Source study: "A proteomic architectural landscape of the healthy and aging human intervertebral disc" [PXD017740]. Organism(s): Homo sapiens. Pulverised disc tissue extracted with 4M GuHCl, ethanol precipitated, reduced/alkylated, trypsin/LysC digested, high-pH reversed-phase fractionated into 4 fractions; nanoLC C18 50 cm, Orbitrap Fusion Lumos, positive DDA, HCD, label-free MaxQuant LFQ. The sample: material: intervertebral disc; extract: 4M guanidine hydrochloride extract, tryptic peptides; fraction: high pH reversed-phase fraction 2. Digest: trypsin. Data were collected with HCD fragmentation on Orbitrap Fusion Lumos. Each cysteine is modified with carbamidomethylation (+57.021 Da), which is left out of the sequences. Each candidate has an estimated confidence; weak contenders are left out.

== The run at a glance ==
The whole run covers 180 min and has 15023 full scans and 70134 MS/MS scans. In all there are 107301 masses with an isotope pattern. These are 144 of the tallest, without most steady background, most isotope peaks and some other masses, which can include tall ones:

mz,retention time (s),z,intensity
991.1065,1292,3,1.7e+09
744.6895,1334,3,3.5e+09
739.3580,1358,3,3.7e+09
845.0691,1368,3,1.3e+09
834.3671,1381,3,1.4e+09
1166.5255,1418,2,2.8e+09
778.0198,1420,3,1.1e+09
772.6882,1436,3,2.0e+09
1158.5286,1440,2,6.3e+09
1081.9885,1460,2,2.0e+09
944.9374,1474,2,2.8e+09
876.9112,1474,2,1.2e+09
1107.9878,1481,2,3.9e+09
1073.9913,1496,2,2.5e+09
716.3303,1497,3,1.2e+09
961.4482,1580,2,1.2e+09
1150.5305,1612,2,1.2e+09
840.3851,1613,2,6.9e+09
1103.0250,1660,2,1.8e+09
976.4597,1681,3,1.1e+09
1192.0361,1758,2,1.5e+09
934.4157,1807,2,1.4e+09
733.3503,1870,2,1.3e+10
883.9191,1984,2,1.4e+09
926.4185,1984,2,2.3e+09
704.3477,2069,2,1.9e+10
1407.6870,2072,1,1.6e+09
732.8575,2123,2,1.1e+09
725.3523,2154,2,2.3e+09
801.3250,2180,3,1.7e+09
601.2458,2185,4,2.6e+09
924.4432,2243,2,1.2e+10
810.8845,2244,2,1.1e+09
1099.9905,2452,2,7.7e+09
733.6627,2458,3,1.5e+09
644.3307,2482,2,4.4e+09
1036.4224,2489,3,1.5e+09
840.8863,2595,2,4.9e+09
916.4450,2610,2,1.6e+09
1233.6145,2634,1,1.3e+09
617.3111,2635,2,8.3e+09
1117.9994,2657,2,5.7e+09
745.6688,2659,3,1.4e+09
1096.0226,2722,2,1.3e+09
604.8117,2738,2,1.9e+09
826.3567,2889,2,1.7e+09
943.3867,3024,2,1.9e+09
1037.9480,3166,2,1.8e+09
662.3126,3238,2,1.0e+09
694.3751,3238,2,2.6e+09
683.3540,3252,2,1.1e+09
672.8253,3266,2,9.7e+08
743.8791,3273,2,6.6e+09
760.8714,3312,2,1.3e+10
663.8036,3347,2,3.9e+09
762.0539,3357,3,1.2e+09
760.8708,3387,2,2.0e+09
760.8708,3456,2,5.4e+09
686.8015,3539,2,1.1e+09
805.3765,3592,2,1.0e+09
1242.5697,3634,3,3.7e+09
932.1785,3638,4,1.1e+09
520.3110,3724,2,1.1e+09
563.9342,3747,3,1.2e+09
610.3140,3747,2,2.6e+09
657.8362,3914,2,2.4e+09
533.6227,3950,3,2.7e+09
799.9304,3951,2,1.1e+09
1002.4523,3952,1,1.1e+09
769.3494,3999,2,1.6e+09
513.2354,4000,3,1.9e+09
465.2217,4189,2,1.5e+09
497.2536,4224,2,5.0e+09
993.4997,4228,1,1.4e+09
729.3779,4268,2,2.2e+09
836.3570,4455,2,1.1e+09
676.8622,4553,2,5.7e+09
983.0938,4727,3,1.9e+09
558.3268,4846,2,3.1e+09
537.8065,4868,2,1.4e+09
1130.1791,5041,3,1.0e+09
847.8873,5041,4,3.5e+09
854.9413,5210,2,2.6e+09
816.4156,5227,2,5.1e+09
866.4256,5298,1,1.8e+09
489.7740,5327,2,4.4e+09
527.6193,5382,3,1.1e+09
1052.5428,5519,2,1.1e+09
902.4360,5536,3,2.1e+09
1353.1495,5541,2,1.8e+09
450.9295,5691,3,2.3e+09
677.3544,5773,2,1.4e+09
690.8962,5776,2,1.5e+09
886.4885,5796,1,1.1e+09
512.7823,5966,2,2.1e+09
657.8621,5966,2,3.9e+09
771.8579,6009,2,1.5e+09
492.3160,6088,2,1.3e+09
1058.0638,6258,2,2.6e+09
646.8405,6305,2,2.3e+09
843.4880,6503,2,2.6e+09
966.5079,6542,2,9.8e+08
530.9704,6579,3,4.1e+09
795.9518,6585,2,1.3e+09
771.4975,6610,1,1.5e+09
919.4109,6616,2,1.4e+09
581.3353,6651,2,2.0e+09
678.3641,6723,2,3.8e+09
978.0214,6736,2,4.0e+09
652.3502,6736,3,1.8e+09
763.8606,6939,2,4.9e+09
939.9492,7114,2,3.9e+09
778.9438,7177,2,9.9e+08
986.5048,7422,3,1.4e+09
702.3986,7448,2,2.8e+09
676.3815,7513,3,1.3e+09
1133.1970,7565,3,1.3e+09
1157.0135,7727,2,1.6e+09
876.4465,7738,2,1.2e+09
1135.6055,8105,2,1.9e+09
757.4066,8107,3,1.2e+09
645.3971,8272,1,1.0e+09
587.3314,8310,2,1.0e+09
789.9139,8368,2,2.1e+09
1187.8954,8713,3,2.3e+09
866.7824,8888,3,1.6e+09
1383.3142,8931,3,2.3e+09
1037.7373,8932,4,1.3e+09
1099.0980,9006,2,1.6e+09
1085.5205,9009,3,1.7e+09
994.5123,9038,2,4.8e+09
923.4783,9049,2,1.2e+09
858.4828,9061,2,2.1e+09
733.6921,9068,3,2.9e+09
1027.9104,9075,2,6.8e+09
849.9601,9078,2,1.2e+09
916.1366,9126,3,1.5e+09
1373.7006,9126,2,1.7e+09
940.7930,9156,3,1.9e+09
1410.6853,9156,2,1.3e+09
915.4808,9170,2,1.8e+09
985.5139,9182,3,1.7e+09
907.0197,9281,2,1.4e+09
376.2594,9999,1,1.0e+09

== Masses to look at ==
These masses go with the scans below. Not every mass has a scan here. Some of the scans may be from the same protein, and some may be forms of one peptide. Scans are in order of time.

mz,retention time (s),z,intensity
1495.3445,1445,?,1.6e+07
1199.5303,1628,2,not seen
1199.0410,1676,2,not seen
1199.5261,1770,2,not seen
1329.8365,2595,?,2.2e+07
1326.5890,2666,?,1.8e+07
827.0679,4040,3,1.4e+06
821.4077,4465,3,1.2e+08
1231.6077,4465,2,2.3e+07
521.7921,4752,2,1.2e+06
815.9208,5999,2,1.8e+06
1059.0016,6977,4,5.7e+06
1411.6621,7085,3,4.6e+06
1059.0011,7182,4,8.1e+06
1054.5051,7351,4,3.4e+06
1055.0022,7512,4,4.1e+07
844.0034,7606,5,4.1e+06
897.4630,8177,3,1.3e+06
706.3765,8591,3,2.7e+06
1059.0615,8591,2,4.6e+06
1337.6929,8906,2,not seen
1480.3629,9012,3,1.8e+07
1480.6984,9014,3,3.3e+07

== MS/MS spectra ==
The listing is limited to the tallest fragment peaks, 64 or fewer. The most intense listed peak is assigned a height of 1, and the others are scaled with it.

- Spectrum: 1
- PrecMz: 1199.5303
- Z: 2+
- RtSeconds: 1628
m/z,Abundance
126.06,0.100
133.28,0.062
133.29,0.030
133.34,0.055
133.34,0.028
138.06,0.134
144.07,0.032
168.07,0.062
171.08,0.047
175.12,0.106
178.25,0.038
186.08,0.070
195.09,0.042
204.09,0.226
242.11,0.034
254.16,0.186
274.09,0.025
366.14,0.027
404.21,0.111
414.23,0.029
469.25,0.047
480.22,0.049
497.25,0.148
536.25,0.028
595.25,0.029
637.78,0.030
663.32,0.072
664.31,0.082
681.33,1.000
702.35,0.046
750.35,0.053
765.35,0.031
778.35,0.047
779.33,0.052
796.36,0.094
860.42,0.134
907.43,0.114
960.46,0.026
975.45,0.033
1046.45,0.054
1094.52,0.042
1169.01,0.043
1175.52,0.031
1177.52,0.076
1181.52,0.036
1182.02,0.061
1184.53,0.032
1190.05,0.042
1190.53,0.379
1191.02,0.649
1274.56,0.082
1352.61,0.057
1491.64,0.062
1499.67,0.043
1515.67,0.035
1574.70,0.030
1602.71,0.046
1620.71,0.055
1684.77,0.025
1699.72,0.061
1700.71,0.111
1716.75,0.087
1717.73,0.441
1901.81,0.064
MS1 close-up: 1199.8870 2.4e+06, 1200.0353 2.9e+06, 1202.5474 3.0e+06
Peptide: RPGGEPSPEGTTGQ[Deamidated]SYNQ[Deamidated]YSQR (confidence 0.40) or RPGGEPSPEGTTGQ[Deamidated]SYNQYSQ[Deamidated]R (confidence 0.40) or RPGGEPSPEGTTGQ[Deamidated]SYN[Deamidated]QYSQR (confidence 0.10)
Protein: Fibronectin (FN1, P02751)
What each peak is (top candidate): 175.12 (y1); 796.36 (y6); 1046.45 (y8); 1491.64 (y13); 1717.73 (y15); 1901.81 (y17); 254.16 (b2); 497.25 (b5); 681.33 (b7); 907.43 (b9); 1352.61 (b14); 1602.71 (b16); 1716.75 (b17); 536.25 (y4-NH3); 778.35 (y6-H2O); 779.33 (y6-NH3); 1700.71 (y15-NH3); 480.22 (b5-NH3); 663.32 (b7-H2O); 664.31 (b7-NH3); 1699.72 (b17-NH3); 469.25 (a5); 1574.70 (a16); 1190.53 (precursor-H2O 2+); 1191.02 (precursor-NH3 2+)

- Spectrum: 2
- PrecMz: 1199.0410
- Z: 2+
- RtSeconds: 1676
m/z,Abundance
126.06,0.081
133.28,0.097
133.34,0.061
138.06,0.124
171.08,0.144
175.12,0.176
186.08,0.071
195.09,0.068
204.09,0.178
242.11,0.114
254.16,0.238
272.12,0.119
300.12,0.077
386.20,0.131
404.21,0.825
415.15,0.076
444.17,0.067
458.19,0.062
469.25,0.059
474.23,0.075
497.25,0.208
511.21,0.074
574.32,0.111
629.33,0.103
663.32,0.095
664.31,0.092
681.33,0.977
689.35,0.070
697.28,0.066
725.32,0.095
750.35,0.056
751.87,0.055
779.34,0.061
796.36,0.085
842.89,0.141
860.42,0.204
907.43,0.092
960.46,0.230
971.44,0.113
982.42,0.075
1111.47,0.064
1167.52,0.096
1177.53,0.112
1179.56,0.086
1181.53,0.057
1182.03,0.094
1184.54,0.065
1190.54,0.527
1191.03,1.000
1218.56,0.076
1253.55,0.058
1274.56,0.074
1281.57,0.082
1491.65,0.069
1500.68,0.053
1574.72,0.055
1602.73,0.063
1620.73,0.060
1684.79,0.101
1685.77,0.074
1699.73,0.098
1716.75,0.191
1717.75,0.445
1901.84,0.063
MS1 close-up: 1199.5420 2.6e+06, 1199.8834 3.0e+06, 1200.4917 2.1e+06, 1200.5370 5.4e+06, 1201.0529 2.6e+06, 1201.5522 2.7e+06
Peptide: RPGGEPSPEGTTGQSYN[Deamidated]QYSQR (confidence 0.50) or RPGGEPSPEGTTGQSYNQYSQ[Deamidated]R (confidence 0.25) or RPGGEPSPEGTTGQSYNQ[Deamidated]YSQR (confidence 0.10) or anything else (confidence 0.15)
Protein: Fibronectin (FN1, P02751)
What each peak is (top candidate): 175.12 (y1); 796.36 (y6); 254.16 (b2); 497.25 (b5); 681.33 (b7); 907.43 (b9); 1716.75 (b17); 663.32 (b7-H2O); 664.31 (b7-NH3); 1699.73 (b17-NH3); 469.25 (a5); 1190.54 (precursor-NH3 2+); 1191.03 (precursor-NH3 2+ iso1)

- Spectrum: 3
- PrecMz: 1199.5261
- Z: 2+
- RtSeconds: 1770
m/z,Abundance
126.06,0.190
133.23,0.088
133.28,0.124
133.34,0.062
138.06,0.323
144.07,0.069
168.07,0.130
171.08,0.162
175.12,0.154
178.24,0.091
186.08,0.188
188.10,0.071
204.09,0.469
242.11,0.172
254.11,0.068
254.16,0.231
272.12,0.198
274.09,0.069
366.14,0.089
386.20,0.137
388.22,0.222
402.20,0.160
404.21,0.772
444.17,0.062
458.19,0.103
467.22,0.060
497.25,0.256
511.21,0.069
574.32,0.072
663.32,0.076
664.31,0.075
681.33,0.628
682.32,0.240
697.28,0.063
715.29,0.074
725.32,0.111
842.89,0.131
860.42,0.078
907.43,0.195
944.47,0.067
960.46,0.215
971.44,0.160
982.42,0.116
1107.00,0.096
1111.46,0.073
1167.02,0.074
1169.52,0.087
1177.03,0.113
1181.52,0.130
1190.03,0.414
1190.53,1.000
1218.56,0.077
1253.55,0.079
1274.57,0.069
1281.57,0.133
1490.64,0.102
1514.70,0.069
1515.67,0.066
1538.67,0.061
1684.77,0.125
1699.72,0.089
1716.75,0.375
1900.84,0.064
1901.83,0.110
Peptide: RPGGEPSPEGTTGQSYN[Deamidated]QYSQ[Deamidated]R (confidence 0.45) or RPGGEPSPEGTTGQSYN[Deamidated]Q[Deamidated]YSQR (confidence 0.20) or RPGGEPSPEGTTGQSYN[Deamidated]QYSQR picked at isotope +1 (confidence 0.05) or anything else (confidence 0.30)
Protein: Fibronectin (FN1, P02751), if the peptide is right
What each peak is (top candidate): 175.12 (y1); 1901.83 (y17); 254.16 (b2); 497.25 (b5); 681.33 (b7); 907.43 (b9); 1716.75 (b17); 663.32 (b7-H2O); 664.31 (b7-NH3); 1699.72 (b17-NH3); 1190.53 (precursor-H2O 2+)

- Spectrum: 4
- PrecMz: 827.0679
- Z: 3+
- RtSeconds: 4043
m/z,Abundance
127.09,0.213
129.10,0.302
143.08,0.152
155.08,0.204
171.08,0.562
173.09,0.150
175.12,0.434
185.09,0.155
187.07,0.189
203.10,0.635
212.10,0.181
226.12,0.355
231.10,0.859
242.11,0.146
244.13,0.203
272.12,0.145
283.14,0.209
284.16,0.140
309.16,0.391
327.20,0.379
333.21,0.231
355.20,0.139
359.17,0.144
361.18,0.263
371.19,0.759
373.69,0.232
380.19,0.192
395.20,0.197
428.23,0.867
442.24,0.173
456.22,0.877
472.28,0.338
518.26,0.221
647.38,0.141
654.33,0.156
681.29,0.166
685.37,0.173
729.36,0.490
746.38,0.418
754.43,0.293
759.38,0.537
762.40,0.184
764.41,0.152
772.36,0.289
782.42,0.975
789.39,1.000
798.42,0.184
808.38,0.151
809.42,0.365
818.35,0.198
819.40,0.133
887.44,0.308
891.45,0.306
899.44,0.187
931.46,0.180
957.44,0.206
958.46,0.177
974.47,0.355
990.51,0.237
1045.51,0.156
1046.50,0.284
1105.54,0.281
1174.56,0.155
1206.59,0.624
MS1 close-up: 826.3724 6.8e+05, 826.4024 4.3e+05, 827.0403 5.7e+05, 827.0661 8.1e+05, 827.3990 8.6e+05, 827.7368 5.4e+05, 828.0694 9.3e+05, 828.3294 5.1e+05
Peptide: TEIDKPSQM[Oxidation]QVTDVQ[Deamidated]DNSISVK (confidence 0.95)
Protein: Fibronectin (FN1, P02751)
What each peak is: 333.21 (y3); 647.38 (y6); 762.40 (y7); 891.45 (y8); 990.51 (y9); 1105.54 (y10); 1206.59 (y11); 231.10 (b2); 899.44 (b8); 1046.50 (b9); 1174.56 (b10); 129.10 (y1-H2O); 203.10 (a2)

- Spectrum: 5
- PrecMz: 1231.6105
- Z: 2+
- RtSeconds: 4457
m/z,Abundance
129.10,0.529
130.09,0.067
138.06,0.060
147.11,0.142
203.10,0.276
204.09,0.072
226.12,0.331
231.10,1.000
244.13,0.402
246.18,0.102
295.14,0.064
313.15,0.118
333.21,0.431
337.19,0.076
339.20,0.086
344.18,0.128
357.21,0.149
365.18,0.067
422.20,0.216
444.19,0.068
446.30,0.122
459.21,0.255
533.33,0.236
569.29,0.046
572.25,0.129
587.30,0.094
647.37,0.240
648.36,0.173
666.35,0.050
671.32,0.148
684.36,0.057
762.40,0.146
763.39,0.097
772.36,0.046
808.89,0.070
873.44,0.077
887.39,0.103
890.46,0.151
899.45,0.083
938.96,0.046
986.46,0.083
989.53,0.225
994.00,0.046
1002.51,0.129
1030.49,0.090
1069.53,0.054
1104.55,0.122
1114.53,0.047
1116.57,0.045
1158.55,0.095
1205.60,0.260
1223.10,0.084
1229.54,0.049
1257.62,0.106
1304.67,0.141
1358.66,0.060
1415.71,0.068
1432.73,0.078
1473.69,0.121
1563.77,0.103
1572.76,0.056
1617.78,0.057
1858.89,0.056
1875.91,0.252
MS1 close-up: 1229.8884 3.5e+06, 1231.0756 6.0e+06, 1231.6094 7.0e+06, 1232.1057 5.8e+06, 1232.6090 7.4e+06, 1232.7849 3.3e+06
Relative to scan 4, the neutral mass is about 16.98 Da lighter. The peaks in common include that scan's b2, b8, y3, y6 and y7.
Peptide: TEIDKPSQMQVTDVQDNSISVK (confidence 0.99)
Protein: Fibronectin (FN1, P02751)
What each peak is: 147.11 (y1); 246.18 (y2); 333.21 (y3); 446.30 (y4); 533.33 (y5); 647.37 (y6); 762.40 (y7); 890.46 (y8); 989.53 (y9); 1104.55 (y10); 1205.60 (y11); 1304.67 (y12); 1432.73 (y13); 1563.77 (y14); 1875.91 (y17); 1002.51 (y18 2+); 1116.57 (y20 2+); 231.10 (b2); 344.18 (b3); 459.21 (b4); 587.30 (b5); 684.36 (b6); 899.45 (b8); 1030.49 (b9); 1158.55 (b10); 1257.62 (b11); 1358.66 (b12); 1473.69 (b13); 1572.76 (b14); 129.10 (y1-H2O); 130.09 (y1-NH3); 873.44 (y8-NH3); 1415.71 (y13-NH3); 1858.89 (y17-NH3); 994.00 (y18-NH3 2+); 569.29 (b5-H2O); 666.35 (b6-H2O); 671.32 (b12-NH3 2+); 203.10 (a2); 1223.10 (precursor-NH3 2+); 244.13 (internal DK); 295.14 (internal PSQ-H2O); 313.15 (internal PSQ); 357.21 (internal IDK); 444.19 (internal PSQM); 572.25 (internal PSQMQ)

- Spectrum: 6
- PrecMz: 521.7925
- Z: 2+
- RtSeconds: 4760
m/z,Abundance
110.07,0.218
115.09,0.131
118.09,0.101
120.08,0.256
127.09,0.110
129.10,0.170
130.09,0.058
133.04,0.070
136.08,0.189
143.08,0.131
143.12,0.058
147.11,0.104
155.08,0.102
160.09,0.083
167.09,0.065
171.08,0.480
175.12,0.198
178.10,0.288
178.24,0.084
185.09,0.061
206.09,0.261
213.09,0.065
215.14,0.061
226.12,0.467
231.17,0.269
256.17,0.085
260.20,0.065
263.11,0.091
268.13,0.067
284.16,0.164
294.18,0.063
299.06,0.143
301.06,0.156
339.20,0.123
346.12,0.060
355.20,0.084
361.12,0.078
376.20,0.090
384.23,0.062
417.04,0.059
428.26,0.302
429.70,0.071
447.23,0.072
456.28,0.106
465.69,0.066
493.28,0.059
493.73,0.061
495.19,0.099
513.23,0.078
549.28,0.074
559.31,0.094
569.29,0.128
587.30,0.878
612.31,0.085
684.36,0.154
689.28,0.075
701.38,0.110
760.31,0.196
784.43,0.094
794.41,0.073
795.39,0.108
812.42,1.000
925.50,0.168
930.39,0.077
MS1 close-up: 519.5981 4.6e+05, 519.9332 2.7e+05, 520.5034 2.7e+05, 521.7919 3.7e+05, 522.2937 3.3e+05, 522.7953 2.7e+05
Peptide: KTDELPQLV (confidence 0.95)
Protein: Fibronectin (FN1, P02751)
What each peak is: 118.09 (y1); 231.17 (y2); 456.28 (y4); 587.30 (b5); 684.36 (b6); 812.42 (b7); 925.50 (b8); 569.29 (b5-H2O); 794.41 (b7-H2O); 795.39 (b7-NH3); 559.31 (a5); 339.20 (internal LPQ); 346.12 (internal TDE)

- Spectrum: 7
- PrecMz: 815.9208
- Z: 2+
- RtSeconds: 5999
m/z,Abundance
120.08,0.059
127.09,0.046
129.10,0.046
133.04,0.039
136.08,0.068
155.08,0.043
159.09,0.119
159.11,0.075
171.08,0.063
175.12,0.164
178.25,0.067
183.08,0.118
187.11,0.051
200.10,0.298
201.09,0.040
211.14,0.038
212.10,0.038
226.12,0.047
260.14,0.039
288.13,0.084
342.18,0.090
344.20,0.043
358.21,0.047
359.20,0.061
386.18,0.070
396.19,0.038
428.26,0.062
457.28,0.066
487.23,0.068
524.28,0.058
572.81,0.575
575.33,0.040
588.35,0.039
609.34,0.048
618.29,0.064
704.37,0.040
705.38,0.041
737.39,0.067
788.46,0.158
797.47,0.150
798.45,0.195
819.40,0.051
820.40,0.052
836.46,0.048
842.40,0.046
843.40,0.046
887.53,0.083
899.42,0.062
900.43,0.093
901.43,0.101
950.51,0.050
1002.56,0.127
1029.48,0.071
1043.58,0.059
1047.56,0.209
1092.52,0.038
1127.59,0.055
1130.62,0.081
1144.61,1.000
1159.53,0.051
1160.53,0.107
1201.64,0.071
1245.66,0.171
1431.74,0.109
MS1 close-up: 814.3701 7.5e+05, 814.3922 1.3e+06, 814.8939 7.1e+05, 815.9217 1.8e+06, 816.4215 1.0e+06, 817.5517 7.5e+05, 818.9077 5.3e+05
Peptide: AQWTPPNVQLTGYR (confidence 0.99)
Protein: Fibronectin (FN1, P02751)
What each peak is: 175.12 (y1); 609.34 (y5); 737.39 (y6); 836.46 (y7); 950.51 (y8); 1047.56 (y9); 524.28 (y9 2+); 1144.61 (y10); 572.81 (y10 2+); 1245.66 (y11); 1431.74 (y12); 200.10 (b2); 386.18 (b3); 487.23 (b4); 1127.59 (y10-NH3); 183.08 (b2-NH3); 212.10 (internal PN); 260.14 (internal WT-CO); 288.13 (internal WT); 342.18 (internal NVQ); 136.08 (imm Y); 159.09 (imm W)

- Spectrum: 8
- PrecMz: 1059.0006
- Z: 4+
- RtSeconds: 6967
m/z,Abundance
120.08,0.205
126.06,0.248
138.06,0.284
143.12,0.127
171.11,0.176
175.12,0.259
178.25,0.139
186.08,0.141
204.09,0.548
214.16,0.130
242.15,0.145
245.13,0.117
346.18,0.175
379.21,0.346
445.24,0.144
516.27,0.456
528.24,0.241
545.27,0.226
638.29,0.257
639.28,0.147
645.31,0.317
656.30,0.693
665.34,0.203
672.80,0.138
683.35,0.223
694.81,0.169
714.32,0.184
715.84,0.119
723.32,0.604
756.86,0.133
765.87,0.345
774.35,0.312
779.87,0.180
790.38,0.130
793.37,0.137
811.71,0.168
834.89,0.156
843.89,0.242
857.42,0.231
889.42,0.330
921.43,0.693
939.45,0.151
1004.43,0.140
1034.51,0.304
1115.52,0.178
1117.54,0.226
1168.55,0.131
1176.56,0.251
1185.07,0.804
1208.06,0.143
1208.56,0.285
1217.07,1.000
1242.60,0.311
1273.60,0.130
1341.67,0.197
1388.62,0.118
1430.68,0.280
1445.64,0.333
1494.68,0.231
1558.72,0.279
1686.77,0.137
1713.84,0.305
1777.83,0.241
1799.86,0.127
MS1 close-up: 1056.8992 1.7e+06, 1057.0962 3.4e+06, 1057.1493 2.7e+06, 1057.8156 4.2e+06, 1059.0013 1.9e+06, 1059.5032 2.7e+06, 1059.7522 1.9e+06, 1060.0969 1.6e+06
Peptide: TPFVTHPGYDTGN[Deamidated]GIQLPGTSGQQPSVGQQM[Oxidation]IFEEHGFR picked at isotope +1 (confidence 0.90)
Protein: Fibronectin (FN1, P02751)
What each peak is: 175.12 (y1); 379.21 (y3); 516.27 (y4); 645.31 (y5); 774.35 (y6); 921.43 (y7); 1034.51 (y8); 1494.68 (y12); 1777.83 (y15); 889.42 (y15 2+); 1168.55 (y21 2+); 1217.07 (y22 2+); 811.71 (y22 3+); 346.18 (b3); 445.24 (b4); 683.35 (b6); 1115.52 (b10); 1388.62 (b13); 694.81 (b13 2+); 1445.64 (b14); 723.32 (b14 2+); 1558.72 (b15); 779.87 (b15 2+); 1686.77 (b16); 843.89 (b16 2+); 1799.86 (b17); 1117.54 (y9-CH4SO); 1430.68 (y12-CH4SO); 1713.84 (y15-CH4SO); 857.42 (y15-CH4SO 2+); 1185.07 (y22-CH4SO 2+); 1208.06 (y22-H2O 2+); 1208.56 (y22-NH3 2+); 665.34 (b6-H2O); 714.32 (b14-H2O 2+); 834.89 (b16-H2O 2+); 171.11 (a2); 214.16 (internal IQ-CO); 242.15 (internal IQ); 245.13 (internal PF); 528.24 (internal PGTSGQ); 120.08 (imm F)

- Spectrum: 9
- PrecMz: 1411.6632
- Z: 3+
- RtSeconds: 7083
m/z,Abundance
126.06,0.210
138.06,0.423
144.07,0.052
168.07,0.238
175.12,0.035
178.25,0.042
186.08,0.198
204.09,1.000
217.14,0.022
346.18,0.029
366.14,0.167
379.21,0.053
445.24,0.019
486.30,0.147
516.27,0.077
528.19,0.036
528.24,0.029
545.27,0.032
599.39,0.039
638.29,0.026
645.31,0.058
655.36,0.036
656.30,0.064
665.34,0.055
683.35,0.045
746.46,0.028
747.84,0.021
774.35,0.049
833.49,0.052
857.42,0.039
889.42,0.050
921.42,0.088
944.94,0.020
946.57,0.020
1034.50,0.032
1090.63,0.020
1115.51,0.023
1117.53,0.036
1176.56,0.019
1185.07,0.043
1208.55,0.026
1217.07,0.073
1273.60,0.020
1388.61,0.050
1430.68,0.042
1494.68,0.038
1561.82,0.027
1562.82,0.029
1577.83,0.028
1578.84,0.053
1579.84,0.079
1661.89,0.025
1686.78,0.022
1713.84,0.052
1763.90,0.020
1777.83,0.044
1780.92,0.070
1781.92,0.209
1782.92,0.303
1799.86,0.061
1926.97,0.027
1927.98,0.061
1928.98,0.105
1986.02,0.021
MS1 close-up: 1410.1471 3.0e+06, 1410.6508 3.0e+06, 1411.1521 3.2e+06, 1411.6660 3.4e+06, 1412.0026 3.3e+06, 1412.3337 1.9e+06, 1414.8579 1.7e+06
Peptide: TPFVTHPGYDTGN[Deamidated]GIQLPGTSGQQPSVGQQM[Oxidation]IFEEHGFR picked at isotope +1 (confidence 0.90)
Protein: Fibronectin (FN1, P02751)
What each peak is: 175.12 (y1); 379.21 (y3); 516.27 (y4); 645.31 (y5); 774.35 (y6); 921.42 (y7); 1034.50 (y8); 1494.68 (y12); 747.84 (y12 2+); 1777.83 (y15); 889.42 (y15 2+); 1217.07 (y22 2+); 346.18 (b3); 445.24 (b4); 683.35 (b6); 1115.51 (b10); 1273.60 (b12); 1388.61 (b13); 1686.78 (b16); 1799.86 (b17); 1430.68 (y12-CH4SO); 1713.84 (y15-CH4SO); 857.42 (y15-CH4SO 2+); 944.94 (y16-NH3 2+); 1185.07 (y22-CH4SO 2+); 1208.55 (y22-NH3 2+); 665.34 (b6-H2O); 655.36 (a6)

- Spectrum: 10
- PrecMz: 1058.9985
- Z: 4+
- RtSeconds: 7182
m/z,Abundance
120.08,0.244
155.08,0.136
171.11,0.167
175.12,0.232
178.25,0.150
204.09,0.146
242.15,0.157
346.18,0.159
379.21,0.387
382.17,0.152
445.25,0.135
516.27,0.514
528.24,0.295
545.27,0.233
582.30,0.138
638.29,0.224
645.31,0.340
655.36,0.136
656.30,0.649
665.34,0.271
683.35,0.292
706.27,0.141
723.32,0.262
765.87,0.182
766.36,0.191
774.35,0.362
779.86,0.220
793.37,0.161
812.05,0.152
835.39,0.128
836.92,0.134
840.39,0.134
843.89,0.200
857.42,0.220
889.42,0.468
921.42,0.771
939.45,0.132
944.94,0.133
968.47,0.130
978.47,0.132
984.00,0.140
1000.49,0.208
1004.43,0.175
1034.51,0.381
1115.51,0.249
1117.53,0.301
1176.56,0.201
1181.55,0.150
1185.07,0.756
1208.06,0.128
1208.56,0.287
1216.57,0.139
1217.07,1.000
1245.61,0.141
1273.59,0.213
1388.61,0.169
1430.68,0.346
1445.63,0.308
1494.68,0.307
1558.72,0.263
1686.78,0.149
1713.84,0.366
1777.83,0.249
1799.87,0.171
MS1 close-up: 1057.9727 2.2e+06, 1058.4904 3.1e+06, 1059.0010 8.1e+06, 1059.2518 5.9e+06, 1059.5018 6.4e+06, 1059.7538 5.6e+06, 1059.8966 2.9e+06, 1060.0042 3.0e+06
Peptide: TPFVTHPGYDTGN[Deamidated]GIQLPGTSGQQPSVGQQM[Oxidation]IFEEHGFR picked at isotope +1 (confidence 0.90)
Protein: Fibronectin (FN1, P02751)
What each peak is: 175.12 (y1); 379.21 (y3); 516.27 (y4); 645.31 (y5); 774.35 (y6); 921.42 (y7); 1034.51 (y8); 1181.55 (y9); 1494.68 (y12); 1777.83 (y15); 889.42 (y15 2+); 1217.07 (y22 2+); 346.18 (b3); 445.25 (b4); 683.35 (b6); 1000.49 (b9); 1115.51 (b10); 1216.57 (b11); 1273.59 (b12); 1388.61 (b13); 1445.63 (b14); 723.32 (b14 2+); 1558.72 (b15); 779.86 (b15 2+); 1686.78 (b16); 843.89 (b16 2+); 1799.87 (b17); 1245.61 (y10-CH4SO); 1430.68 (y12-CH4SO); 1713.84 (y15-CH4SO); 857.42 (y15-CH4SO 2+); 944.94 (y16-NH3 2+); 1185.07 (y22-CH4SO 2+); 1208.06 (y22-H2O 2+); 1208.56 (y22-NH3 2+); 665.34 (b6-H2O); 968.47 (b19-H2O 2+); 171.11 (a2); 655.36 (a6); 155.08 (internal PG); 242.15 (internal IQ); 528.24 (internal PGTSGQ); 582.30 (internal PFVTH); 120.08 (imm F)

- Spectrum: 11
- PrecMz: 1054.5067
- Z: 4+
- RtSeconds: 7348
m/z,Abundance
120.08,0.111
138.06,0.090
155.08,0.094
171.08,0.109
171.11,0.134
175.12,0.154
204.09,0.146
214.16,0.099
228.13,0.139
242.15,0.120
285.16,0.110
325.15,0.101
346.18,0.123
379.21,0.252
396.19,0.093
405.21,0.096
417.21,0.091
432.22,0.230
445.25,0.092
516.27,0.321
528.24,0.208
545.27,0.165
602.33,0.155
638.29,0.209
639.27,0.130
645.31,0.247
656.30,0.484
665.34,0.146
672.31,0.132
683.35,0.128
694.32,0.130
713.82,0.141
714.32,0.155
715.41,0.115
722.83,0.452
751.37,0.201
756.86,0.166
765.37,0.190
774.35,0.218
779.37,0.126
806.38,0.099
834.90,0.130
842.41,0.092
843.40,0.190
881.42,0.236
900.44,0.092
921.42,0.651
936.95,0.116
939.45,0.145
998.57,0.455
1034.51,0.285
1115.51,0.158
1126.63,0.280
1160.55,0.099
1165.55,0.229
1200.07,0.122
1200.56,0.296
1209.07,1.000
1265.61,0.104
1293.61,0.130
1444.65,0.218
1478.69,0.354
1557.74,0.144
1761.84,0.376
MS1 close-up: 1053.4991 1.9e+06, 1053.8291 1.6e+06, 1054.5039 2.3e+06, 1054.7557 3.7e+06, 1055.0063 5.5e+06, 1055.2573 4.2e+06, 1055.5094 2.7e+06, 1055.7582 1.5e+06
Peptide: TPFVTHPGYDTGNGIQLPGTSGQQPSVGQQMIFEEHGFR (confidence 0.99)
Protein: Fibronectin (FN1, P02751)
What each peak is: 175.12 (y1); 379.21 (y3); 516.27 (y4); 645.31 (y5); 774.35 (y6); 921.42 (y7); 1034.51 (y8); 1165.55 (y9); 1293.61 (y10); 1478.69 (y12); 1761.84 (y15); 881.42 (y15 2+); 1160.55 (y21 2+); 1209.07 (y22 2+); 806.38 (y22 3+); 1265.61 (y23 2+); 346.18 (b3); 445.25 (b4); 683.35 (b6); 1115.51 (b10); 694.32 (b13 2+); 1444.65 (b14); 722.83 (b14 2+); 1557.74 (b15); 779.37 (b15 2+); 843.40 (b16 2+); 936.95 (y16-NH3 2+); 1200.07 (y22-H2O 2+); 1200.56 (y22-NH3 2+); 665.34 (b6-H2O); 713.82 (b14-H2O 2+); 714.32 (b14-NH3 2+); 171.11 (a2); 155.08 (internal PG); 214.16 (internal IQ-CO); 242.15 (internal IQ); 285.16 (internal NGI); 528.24 (internal PGTSGQ); 120.08 (imm F)

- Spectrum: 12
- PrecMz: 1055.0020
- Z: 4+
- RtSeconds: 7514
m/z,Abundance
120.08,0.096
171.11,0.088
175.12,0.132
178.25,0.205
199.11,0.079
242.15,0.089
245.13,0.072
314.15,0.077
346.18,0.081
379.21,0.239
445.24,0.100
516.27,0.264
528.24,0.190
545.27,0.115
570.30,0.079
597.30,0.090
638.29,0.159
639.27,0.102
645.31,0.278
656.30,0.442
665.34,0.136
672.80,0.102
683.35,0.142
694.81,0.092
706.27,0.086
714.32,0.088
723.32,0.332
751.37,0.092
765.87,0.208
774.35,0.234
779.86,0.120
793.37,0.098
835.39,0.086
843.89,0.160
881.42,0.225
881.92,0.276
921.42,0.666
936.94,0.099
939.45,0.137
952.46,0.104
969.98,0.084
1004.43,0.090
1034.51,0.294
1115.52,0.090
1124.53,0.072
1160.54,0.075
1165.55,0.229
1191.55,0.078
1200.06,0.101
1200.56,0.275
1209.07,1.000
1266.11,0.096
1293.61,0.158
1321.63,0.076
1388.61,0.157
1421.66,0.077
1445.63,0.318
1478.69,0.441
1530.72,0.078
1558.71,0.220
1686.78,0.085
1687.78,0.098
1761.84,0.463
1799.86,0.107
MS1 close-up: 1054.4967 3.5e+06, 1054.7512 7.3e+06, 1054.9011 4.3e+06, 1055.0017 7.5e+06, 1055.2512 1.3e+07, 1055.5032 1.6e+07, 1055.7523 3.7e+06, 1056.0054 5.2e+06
Peptide: TPFVTHPGYDTGN[Deamidated]GIQLPGTSGQQPSVGQQMIFEEHGFR picked at isotope +1 (confidence 0.90)
Protein: Fibronectin (FN1, P02751)
What each peak is: 175.12 (y1); 379.21 (y3); 516.27 (y4); 645.31 (y5); 774.35 (y6); 921.42 (y7); 1034.51 (y8); 1165.55 (y9); 1293.61 (y10); 1421.66 (y11); 1478.69 (y12); 1761.84 (y15); 881.42 (y15 2+); 1160.54 (y21 2+); 1209.07 (y22 2+); 199.11 (b2); 346.18 (b3); 445.24 (b4); 683.35 (b6); 1115.52 (b10); 1388.61 (b13); 694.81 (b13 2+); 1445.63 (b14); 723.32 (b14 2+); 1558.71 (b15); 779.86 (b15 2+); 1686.78 (b16); 843.89 (b16 2+); 1799.86 (b17); 936.94 (y16-NH3 2+); 1200.06 (y22-H2O 2+); 1200.56 (y22-NH3 2+); 665.34 (b6-H2O); 714.32 (b14-H2O 2+); 171.11 (a2); 1530.72 (a15); 242.15 (internal IQ); 245.13 (internal PF); 314.15 (internal GQQ); 528.24 (internal PGTSGQ); 597.30 (internal PSVGQQ); 120.08 (imm F); 881.92 (y15 2+ iso1); 1687.78 (b16 iso1)

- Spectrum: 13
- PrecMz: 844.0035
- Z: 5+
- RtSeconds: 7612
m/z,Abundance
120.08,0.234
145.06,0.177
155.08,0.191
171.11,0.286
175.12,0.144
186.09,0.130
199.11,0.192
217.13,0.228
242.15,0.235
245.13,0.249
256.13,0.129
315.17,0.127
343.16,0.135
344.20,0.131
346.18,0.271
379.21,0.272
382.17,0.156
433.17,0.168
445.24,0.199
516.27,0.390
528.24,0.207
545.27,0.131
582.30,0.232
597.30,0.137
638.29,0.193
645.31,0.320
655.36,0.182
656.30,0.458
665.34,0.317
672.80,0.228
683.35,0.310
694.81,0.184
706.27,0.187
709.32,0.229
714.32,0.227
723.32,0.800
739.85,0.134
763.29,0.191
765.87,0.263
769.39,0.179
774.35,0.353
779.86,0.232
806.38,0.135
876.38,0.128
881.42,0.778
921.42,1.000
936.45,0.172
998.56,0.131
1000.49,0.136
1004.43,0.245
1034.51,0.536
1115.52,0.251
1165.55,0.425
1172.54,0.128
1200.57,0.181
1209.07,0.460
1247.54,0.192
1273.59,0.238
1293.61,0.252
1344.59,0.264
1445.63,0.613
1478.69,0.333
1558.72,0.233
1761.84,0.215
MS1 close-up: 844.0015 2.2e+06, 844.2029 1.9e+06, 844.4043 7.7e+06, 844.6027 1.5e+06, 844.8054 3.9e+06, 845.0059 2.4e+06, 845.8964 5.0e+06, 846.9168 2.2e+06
Compared with scan 11, the neutral mass is about 0.98 Da heavier. The peaks in common include that scan's y8, y9, y10, y12, y15, y15 2+, y22 2+ and y22 3+. Moved by the same mass, divided by the ion's charge: that scan's b13 2+ to 694.81, b14 to 1445.63, b14 2+ to 723.32, b15 to 1558.72, b15 2+ to 779.86.
Peptide: TPFVTHPGYDTGN[Deamidated]GIQLPGTSGQQPSVGQQMIFEEHGFR (confidence 0.95)
Protein: Fibronectin (FN1, P02751)
What each peak is: 175.12 (y1); 379.21 (y3); 516.27 (y4); 645.31 (y5); 774.35 (y6); 921.42 (y7); 1034.51 (y8); 1165.55 (y9); 1293.61 (y10); 1478.69 (y12); 739.85 (y12 2+); 1761.84 (y15); 881.42 (y15 2+); 1209.07 (y22 2+); 806.38 (y22 3+); 199.11 (b2); 346.18 (b3); 445.24 (b4); 683.35 (b6); 1000.49 (b9); 1115.52 (b10); 1273.59 (b12); 694.81 (b13 2+); 1445.63 (b14); 723.32 (b14 2+); 1558.72 (b15); 779.86 (b15 2+); 936.45 (y16-H2O 2+); 1200.57 (y22-NH3 2+); 665.34 (b6-H2O); 714.32 (b14-H2O 2+); 171.11 (a2); 655.36 (a6); 145.06 (internal SG); 155.08 (internal PG); 186.09 (internal GQ); 217.13 (internal PF-CO); 242.15 (internal IQ); 245.13 (internal PF); 256.13 (internal PGT); 343.16 (internal GN[Deamidated]GI); 344.20 (internal PFV); 433.17 (internal PGYD); 528.24 (internal PGTSGQ); 582.30 (internal PFVTH); 597.30 (internal PSVGQQ); 120.08 (imm F)

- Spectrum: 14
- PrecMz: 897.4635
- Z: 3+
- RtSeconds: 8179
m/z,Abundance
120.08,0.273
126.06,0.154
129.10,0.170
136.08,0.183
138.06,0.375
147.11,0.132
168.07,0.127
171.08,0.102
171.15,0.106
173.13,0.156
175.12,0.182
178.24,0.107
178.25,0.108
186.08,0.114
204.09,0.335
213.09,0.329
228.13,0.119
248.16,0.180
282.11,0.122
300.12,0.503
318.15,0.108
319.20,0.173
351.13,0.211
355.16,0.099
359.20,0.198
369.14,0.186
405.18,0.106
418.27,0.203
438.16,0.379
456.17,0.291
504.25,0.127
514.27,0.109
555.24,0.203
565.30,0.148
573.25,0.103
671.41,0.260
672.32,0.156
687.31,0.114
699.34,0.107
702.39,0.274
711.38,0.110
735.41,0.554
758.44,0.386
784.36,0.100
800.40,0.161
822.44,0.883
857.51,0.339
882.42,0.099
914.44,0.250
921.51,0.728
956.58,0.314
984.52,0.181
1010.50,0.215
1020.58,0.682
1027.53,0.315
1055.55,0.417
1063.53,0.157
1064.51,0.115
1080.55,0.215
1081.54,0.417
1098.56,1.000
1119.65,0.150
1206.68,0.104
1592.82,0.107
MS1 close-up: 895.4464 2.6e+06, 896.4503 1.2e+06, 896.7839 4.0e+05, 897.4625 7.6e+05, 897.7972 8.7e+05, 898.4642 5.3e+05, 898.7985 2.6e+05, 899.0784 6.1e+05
Peptide: TGPMK[Carbamyl]EINLAPDSSSVVVSGLM[Oxidation]VATK (confidence 0.45) or [Carbamyl]-TGPMKEINLAPDSSSVVVSGLM[Oxidation]VATK (confidence 0.30) or anything else (confidence 0.25)
Protein: Fibronectin (FN1, P02751), if the peptide is right
What each peak is (top candidate): 147.11 (y1); 248.16 (y2); 319.20 (y3); 418.27 (y4); 565.30 (y5); 735.41 (y7); 822.44 (y8); 921.51 (y9); 1020.58 (y10); 1119.65 (y11); 1206.68 (y12); 1592.82 (y16); 687.31 (b6); 800.40 (b7); 914.44 (b8); 1027.53 (b9); 514.27 (b9 2+); 1098.56 (b10); 699.34 (b13 2+); 129.10 (y1-H2O); 671.41 (y7-CH4SO); 359.20 (y7-H2O 2+); 758.44 (y8-CH4SO); 857.51 (y9-CH4SO); 956.58 (y10-CH4SO); 1010.50 (b9-NH3); 1080.55 (b10-H2O); 1081.54 (b10-NH3); 228.13 (a3); 213.09 (internal PD); 282.11 (internal PDS-H2O); 300.12 (internal PDS); 318.15 (internal GLM[Oxidation]); 405.18 (internal SGLM[Oxidation]); 573.25 (internal PDSSSV)

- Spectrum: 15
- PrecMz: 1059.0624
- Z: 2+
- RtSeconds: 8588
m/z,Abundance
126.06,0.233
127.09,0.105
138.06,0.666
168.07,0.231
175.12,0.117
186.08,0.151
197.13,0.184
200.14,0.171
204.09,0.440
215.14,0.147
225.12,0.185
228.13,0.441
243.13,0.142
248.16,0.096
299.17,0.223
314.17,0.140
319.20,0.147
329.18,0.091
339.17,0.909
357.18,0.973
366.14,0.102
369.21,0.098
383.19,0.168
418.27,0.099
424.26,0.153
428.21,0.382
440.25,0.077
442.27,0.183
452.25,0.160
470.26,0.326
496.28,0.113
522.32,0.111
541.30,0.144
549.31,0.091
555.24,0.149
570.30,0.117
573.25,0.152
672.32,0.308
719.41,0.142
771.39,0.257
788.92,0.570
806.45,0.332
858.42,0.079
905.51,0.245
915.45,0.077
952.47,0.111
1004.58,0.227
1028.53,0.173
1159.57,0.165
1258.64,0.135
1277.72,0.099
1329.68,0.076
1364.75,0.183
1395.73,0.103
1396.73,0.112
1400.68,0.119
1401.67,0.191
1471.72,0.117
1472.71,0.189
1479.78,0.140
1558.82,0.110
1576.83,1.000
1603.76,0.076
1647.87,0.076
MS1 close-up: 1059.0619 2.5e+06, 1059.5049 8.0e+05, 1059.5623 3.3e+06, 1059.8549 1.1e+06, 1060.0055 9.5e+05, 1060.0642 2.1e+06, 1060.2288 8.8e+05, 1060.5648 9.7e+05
Peptide: EINLAPDSSSVVVSGLMVATK (confidence 0.99)
Protein: Fibronectin (FN1, P02751)
What each peak is: 248.16 (y2); 319.20 (y3); 418.27 (y4); 549.31 (y5); 719.41 (y7); 806.45 (y8); 905.51 (y9); 1004.58 (y10); 1277.72 (y13); 1364.75 (y14); 1479.78 (y15); 1576.83 (y16); 788.92 (y16 2+); 1647.87 (y17); 243.13 (b2); 357.18 (b3); 470.26 (b4); 541.30 (b5); 1558.82 (y16-H2O); 225.12 (b2-H2O); 339.17 (b3-H2O); 452.25 (b4-H2O); 215.14 (a2); 329.18 (a3); 442.27 (a4); 200.14 (internal IN-CO); 228.13 (internal IN); 299.17 (internal NLA); 573.25 (internal PDSSSV)

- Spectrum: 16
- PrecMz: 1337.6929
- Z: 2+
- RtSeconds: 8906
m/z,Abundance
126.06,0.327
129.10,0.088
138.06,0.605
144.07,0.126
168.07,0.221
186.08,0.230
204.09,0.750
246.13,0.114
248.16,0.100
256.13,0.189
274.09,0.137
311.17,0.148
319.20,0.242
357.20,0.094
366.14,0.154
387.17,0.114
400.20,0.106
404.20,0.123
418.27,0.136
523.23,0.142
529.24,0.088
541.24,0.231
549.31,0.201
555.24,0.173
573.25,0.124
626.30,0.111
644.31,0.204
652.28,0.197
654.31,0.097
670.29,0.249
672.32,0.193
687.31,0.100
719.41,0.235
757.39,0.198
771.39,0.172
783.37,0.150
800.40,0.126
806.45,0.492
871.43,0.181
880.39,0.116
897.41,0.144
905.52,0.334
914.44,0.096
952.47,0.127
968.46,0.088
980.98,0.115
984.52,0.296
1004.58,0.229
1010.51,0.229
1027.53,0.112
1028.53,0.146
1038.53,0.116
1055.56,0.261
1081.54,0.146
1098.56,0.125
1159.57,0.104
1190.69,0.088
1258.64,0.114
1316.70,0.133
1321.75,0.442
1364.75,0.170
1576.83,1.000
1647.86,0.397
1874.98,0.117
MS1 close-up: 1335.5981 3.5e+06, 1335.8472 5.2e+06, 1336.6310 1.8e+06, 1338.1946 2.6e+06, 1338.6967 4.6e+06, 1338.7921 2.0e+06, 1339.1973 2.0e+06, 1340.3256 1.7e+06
Relative to scan 15, this peptide measures about 557.26 Da heavier. The peaks in common include scan 15's y5, y7, y8, y9, y10, y14, y16 and y17. Shifted by that mass: scan 15's b2 to 800.40 (b7 here), b3 to 914.44 (b8 here), b4 to 1027.53 (b9 here), b5 to 1098.56 (b10 here).
Peptide: TGPMK[Carbamyl]EINLAPDSSSVVVSGLMVATK (confidence 0.90)
Protein: Fibronectin (FN1, P02751)
What each peak is: 248.16 (y2); 319.20 (y3); 418.27 (y4); 549.31 (y5); 719.41 (y7); 806.45 (y8); 905.52 (y9); 1004.58 (y10); 1190.69 (y12); 1364.75 (y14); 1576.83 (y16); 1647.86 (y17); 1874.98 (y19); 256.13 (b3); 387.17 (b4); 687.31 (b6); 800.40 (b7); 914.44 (b8); 1027.53 (b9); 1098.56 (b10); 129.10 (y1-H2O); 541.24 (b5-NH3); 670.29 (b6-NH3); 783.37 (b7-NH3); 897.41 (b8-NH3); 1010.51 (b9-NH3); 1081.54 (b10-NH3); 400.20 (internal PMK[Carbamyl]); 529.24 (internal PMK[Carbamyl]E); 573.25 (internal PDSSSV)

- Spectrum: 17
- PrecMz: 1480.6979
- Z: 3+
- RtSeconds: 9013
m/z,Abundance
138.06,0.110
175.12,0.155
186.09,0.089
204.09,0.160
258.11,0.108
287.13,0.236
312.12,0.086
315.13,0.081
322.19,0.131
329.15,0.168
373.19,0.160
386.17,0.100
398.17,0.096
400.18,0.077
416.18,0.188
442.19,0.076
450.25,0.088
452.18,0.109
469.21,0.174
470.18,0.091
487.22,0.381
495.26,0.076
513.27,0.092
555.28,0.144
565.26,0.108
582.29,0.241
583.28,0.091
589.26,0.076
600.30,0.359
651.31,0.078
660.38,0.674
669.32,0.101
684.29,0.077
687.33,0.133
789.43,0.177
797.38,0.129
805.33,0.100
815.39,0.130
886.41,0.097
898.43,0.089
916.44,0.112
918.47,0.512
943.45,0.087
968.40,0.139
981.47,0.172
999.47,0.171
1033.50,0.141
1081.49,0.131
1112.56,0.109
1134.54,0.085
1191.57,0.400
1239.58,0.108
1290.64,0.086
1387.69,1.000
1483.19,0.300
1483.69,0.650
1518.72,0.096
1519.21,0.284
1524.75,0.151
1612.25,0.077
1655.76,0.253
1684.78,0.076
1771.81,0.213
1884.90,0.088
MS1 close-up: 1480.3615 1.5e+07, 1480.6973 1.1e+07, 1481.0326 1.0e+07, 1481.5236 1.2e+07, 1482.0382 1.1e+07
Peptide: TGQEALSQTTISWAPFQDTSEYIISCHPVGTDEEPLQFR picked at isotope +1 (confidence 0.80) or TGQEALSQTTISWAPFQ[Deamidated]DTSEYIISCHPVGTDEEPLQFR (confidence 0.10)
Protein: Fibronectin (FN1, P02751)
What each peak is (top candidate): 175.12 (y1); 322.19 (y2); 450.25 (y3); 660.38 (y5); 789.43 (y6); 918.47 (y7); 1033.50 (y8); 1134.54 (y9); 1191.57 (y10); 1290.64 (y11); 1387.69 (y12); 1524.75 (y13); 1684.78 (y14); 1771.81 (y15); 886.41 (y15 2+); 1884.90 (y16); 1239.58 (y21 2+); 1483.19 (y25 2+); 1518.72 (y26 2+); 287.13 (b3); 416.18 (b4); 487.22 (b5); 600.30 (b6); 687.33 (b7); 815.39 (b8); 916.44 (b9); 398.17 (b4-H2O); 469.21 (b5-H2O); 470.18 (b5-NH3); 582.29 (b6-H2O); 669.32 (b7-H2O); 797.38 (b8-H2O); 898.43 (b9-H2O); 1112.56 (b11-H2O); 186.09 (internal GQ); 258.11 (internal QE); 315.13 (internal GQE); 329.15 (internal QEA); 373.19 (internal PFQ); 386.17 (internal GQEA); 589.26 (internal PFQDT); 1483.69 (y25 2+ iso1); 1519.21 (y26 2+ iso1)

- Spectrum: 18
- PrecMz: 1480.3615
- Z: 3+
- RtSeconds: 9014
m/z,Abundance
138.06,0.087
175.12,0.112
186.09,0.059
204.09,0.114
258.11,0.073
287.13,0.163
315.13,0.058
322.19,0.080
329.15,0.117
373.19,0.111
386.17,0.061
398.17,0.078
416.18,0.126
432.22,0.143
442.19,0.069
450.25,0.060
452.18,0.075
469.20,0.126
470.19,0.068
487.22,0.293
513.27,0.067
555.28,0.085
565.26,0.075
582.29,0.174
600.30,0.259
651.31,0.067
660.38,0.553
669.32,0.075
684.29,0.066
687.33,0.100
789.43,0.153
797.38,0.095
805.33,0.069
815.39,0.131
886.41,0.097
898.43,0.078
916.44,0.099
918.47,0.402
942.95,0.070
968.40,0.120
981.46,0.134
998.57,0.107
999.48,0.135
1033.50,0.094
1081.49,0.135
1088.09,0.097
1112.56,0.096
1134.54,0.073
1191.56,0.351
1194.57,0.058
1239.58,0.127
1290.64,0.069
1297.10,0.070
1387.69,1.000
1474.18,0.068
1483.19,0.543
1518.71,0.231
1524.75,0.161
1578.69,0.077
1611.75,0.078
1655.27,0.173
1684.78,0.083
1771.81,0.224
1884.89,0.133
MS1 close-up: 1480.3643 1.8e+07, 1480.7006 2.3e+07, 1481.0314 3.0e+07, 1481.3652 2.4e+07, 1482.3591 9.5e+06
Peptide: TGQEALSQTTISWAPFQDTSEYIISCHPVGTDEEPLQFR (confidence 0.99)
Protein: Fibronectin (FN1, P02751)
What each peak is: 175.12 (y1); 322.19 (y2); 450.25 (y3); 660.38 (y5); 789.43 (y6); 918.47 (y7); 1033.50 (y8); 1134.54 (y9); 1191.56 (y10); 1290.64 (y11); 1387.69 (y12); 1524.75 (y13); 1684.78 (y14); 1771.81 (y15); 886.41 (y15 2+); 1884.89 (y16); 942.95 (y16 2+); 1239.58 (y21 2+); 1297.10 (y22 2+); 1483.19 (y25 2+); 1518.71 (y26 2+); 1611.75 (y27 2+); 1655.27 (y28 2+); 287.13 (b3); 416.18 (b4); 487.22 (b5); 600.30 (b6); 687.33 (b7); 815.39 (b8); 916.44 (b9); 1474.18 (y25-H2O 2+); 398.17 (b4-H2O); 469.20 (b5-H2O); 470.19 (b5-NH3); 582.29 (b6-H2O); 669.32 (b7-H2O); 797.38 (b8-H2O); 898.43 (b9-H2O); 1112.56 (b11-H2O); 186.09 (internal GQ); 258.11 (internal QE); 315.13 (internal GQE); 329.15 (internal QEA); 373.19 (internal PFQ); 386.17 (internal GQEA)

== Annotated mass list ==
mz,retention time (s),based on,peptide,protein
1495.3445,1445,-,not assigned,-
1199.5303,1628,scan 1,RPGGEPSPEGTTGQ[Deamidated]SYNQ[Deamidated]YSQR (site uncertain),FN1
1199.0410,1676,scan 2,RPGGEPSPEGTTGQSYN[Deamidated]QYSQR (site uncertain),FN1
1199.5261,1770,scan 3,RPGGEPSPEGTTGQSYN[Deamidated]QYSQ[Deamidated]R (only a guess),"FN1, if the peptide is right"
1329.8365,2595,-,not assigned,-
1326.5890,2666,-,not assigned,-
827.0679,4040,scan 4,TEIDKPSQM[Oxidation]QVTDVQ[Deamidated]DNSISVK,FN1
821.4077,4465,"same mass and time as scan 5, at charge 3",TEIDKPSQMQVTDVQDNSISVK,FN1
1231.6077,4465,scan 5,TEIDKPSQMQVTDVQDNSISVK,FN1
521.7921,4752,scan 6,KTDELPQLV,FN1
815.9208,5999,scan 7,AQWTPPNVQLTGYR,FN1
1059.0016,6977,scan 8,TPFVTHPGYDTGN[Deamidated]GIQLPGTSGQQPSVGQQM[Oxidation]IFEEHGFR picked at isotope +1,FN1
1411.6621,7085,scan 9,TPFVTHPGYDTGN[Deamidated]GIQLPGTSGQQPSVGQQM[Oxidation]IFEEHGFR picked at isotope +1,FN1
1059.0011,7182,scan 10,TPFVTHPGYDTGN[Deamidated]GIQLPGTSGQQPSVGQQM[Oxidation]IFEEHGFR picked at isotope +1,FN1
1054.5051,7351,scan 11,TPFVTHPGYDTGNGIQLPGTSGQQPSVGQQMIFEEHGFR,FN1
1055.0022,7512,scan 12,TPFVTHPGYDTGN[Deamidated]GIQLPGTSGQQPSVGQQMIFEEHGFR picked at isotope +1,FN1
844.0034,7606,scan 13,TPFVTHPGYDTGN[Deamidated]GIQLPGTSGQQPSVGQQMIFEEHGFR,FN1
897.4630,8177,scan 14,TGPMK[Carbamyl]EINLAPDSSSVVVSGLM[Oxidation]VATK (only a guess),"FN1, if the peptide is right"
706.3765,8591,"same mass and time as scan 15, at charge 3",EINLAPDSSSVVVSGLMVATK,FN1
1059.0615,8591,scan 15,EINLAPDSSSVVVSGLMVATK,FN1
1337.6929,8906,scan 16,TGPMK[Carbamyl]EINLAPDSSSVVVSGLMVATK,FN1
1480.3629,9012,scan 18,TGQEALSQTTISWAPFQDTSEYIISCHPVGTDEEPLQFR,FN1
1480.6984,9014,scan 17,TGQEALSQTTISWAPFQDTSEYIISCHPVGTDEEPLQFR picked at isotope +1 (uncertain),FN1

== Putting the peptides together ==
- Scans 1, 2, 4, 5, 6, 7, 8, 9, 10, 11, 12, 13, 15, 16, 17 and 18: 8 peptides of Fibronectin (FN1, P02751). These scans cover residues 1631-1652, 1831-1844, 1853-1878, 2081-2089, 2111-2149, 2202-2240 and 2426-2447 of its 2477 residues. Scans 3 and 14 may belong here too.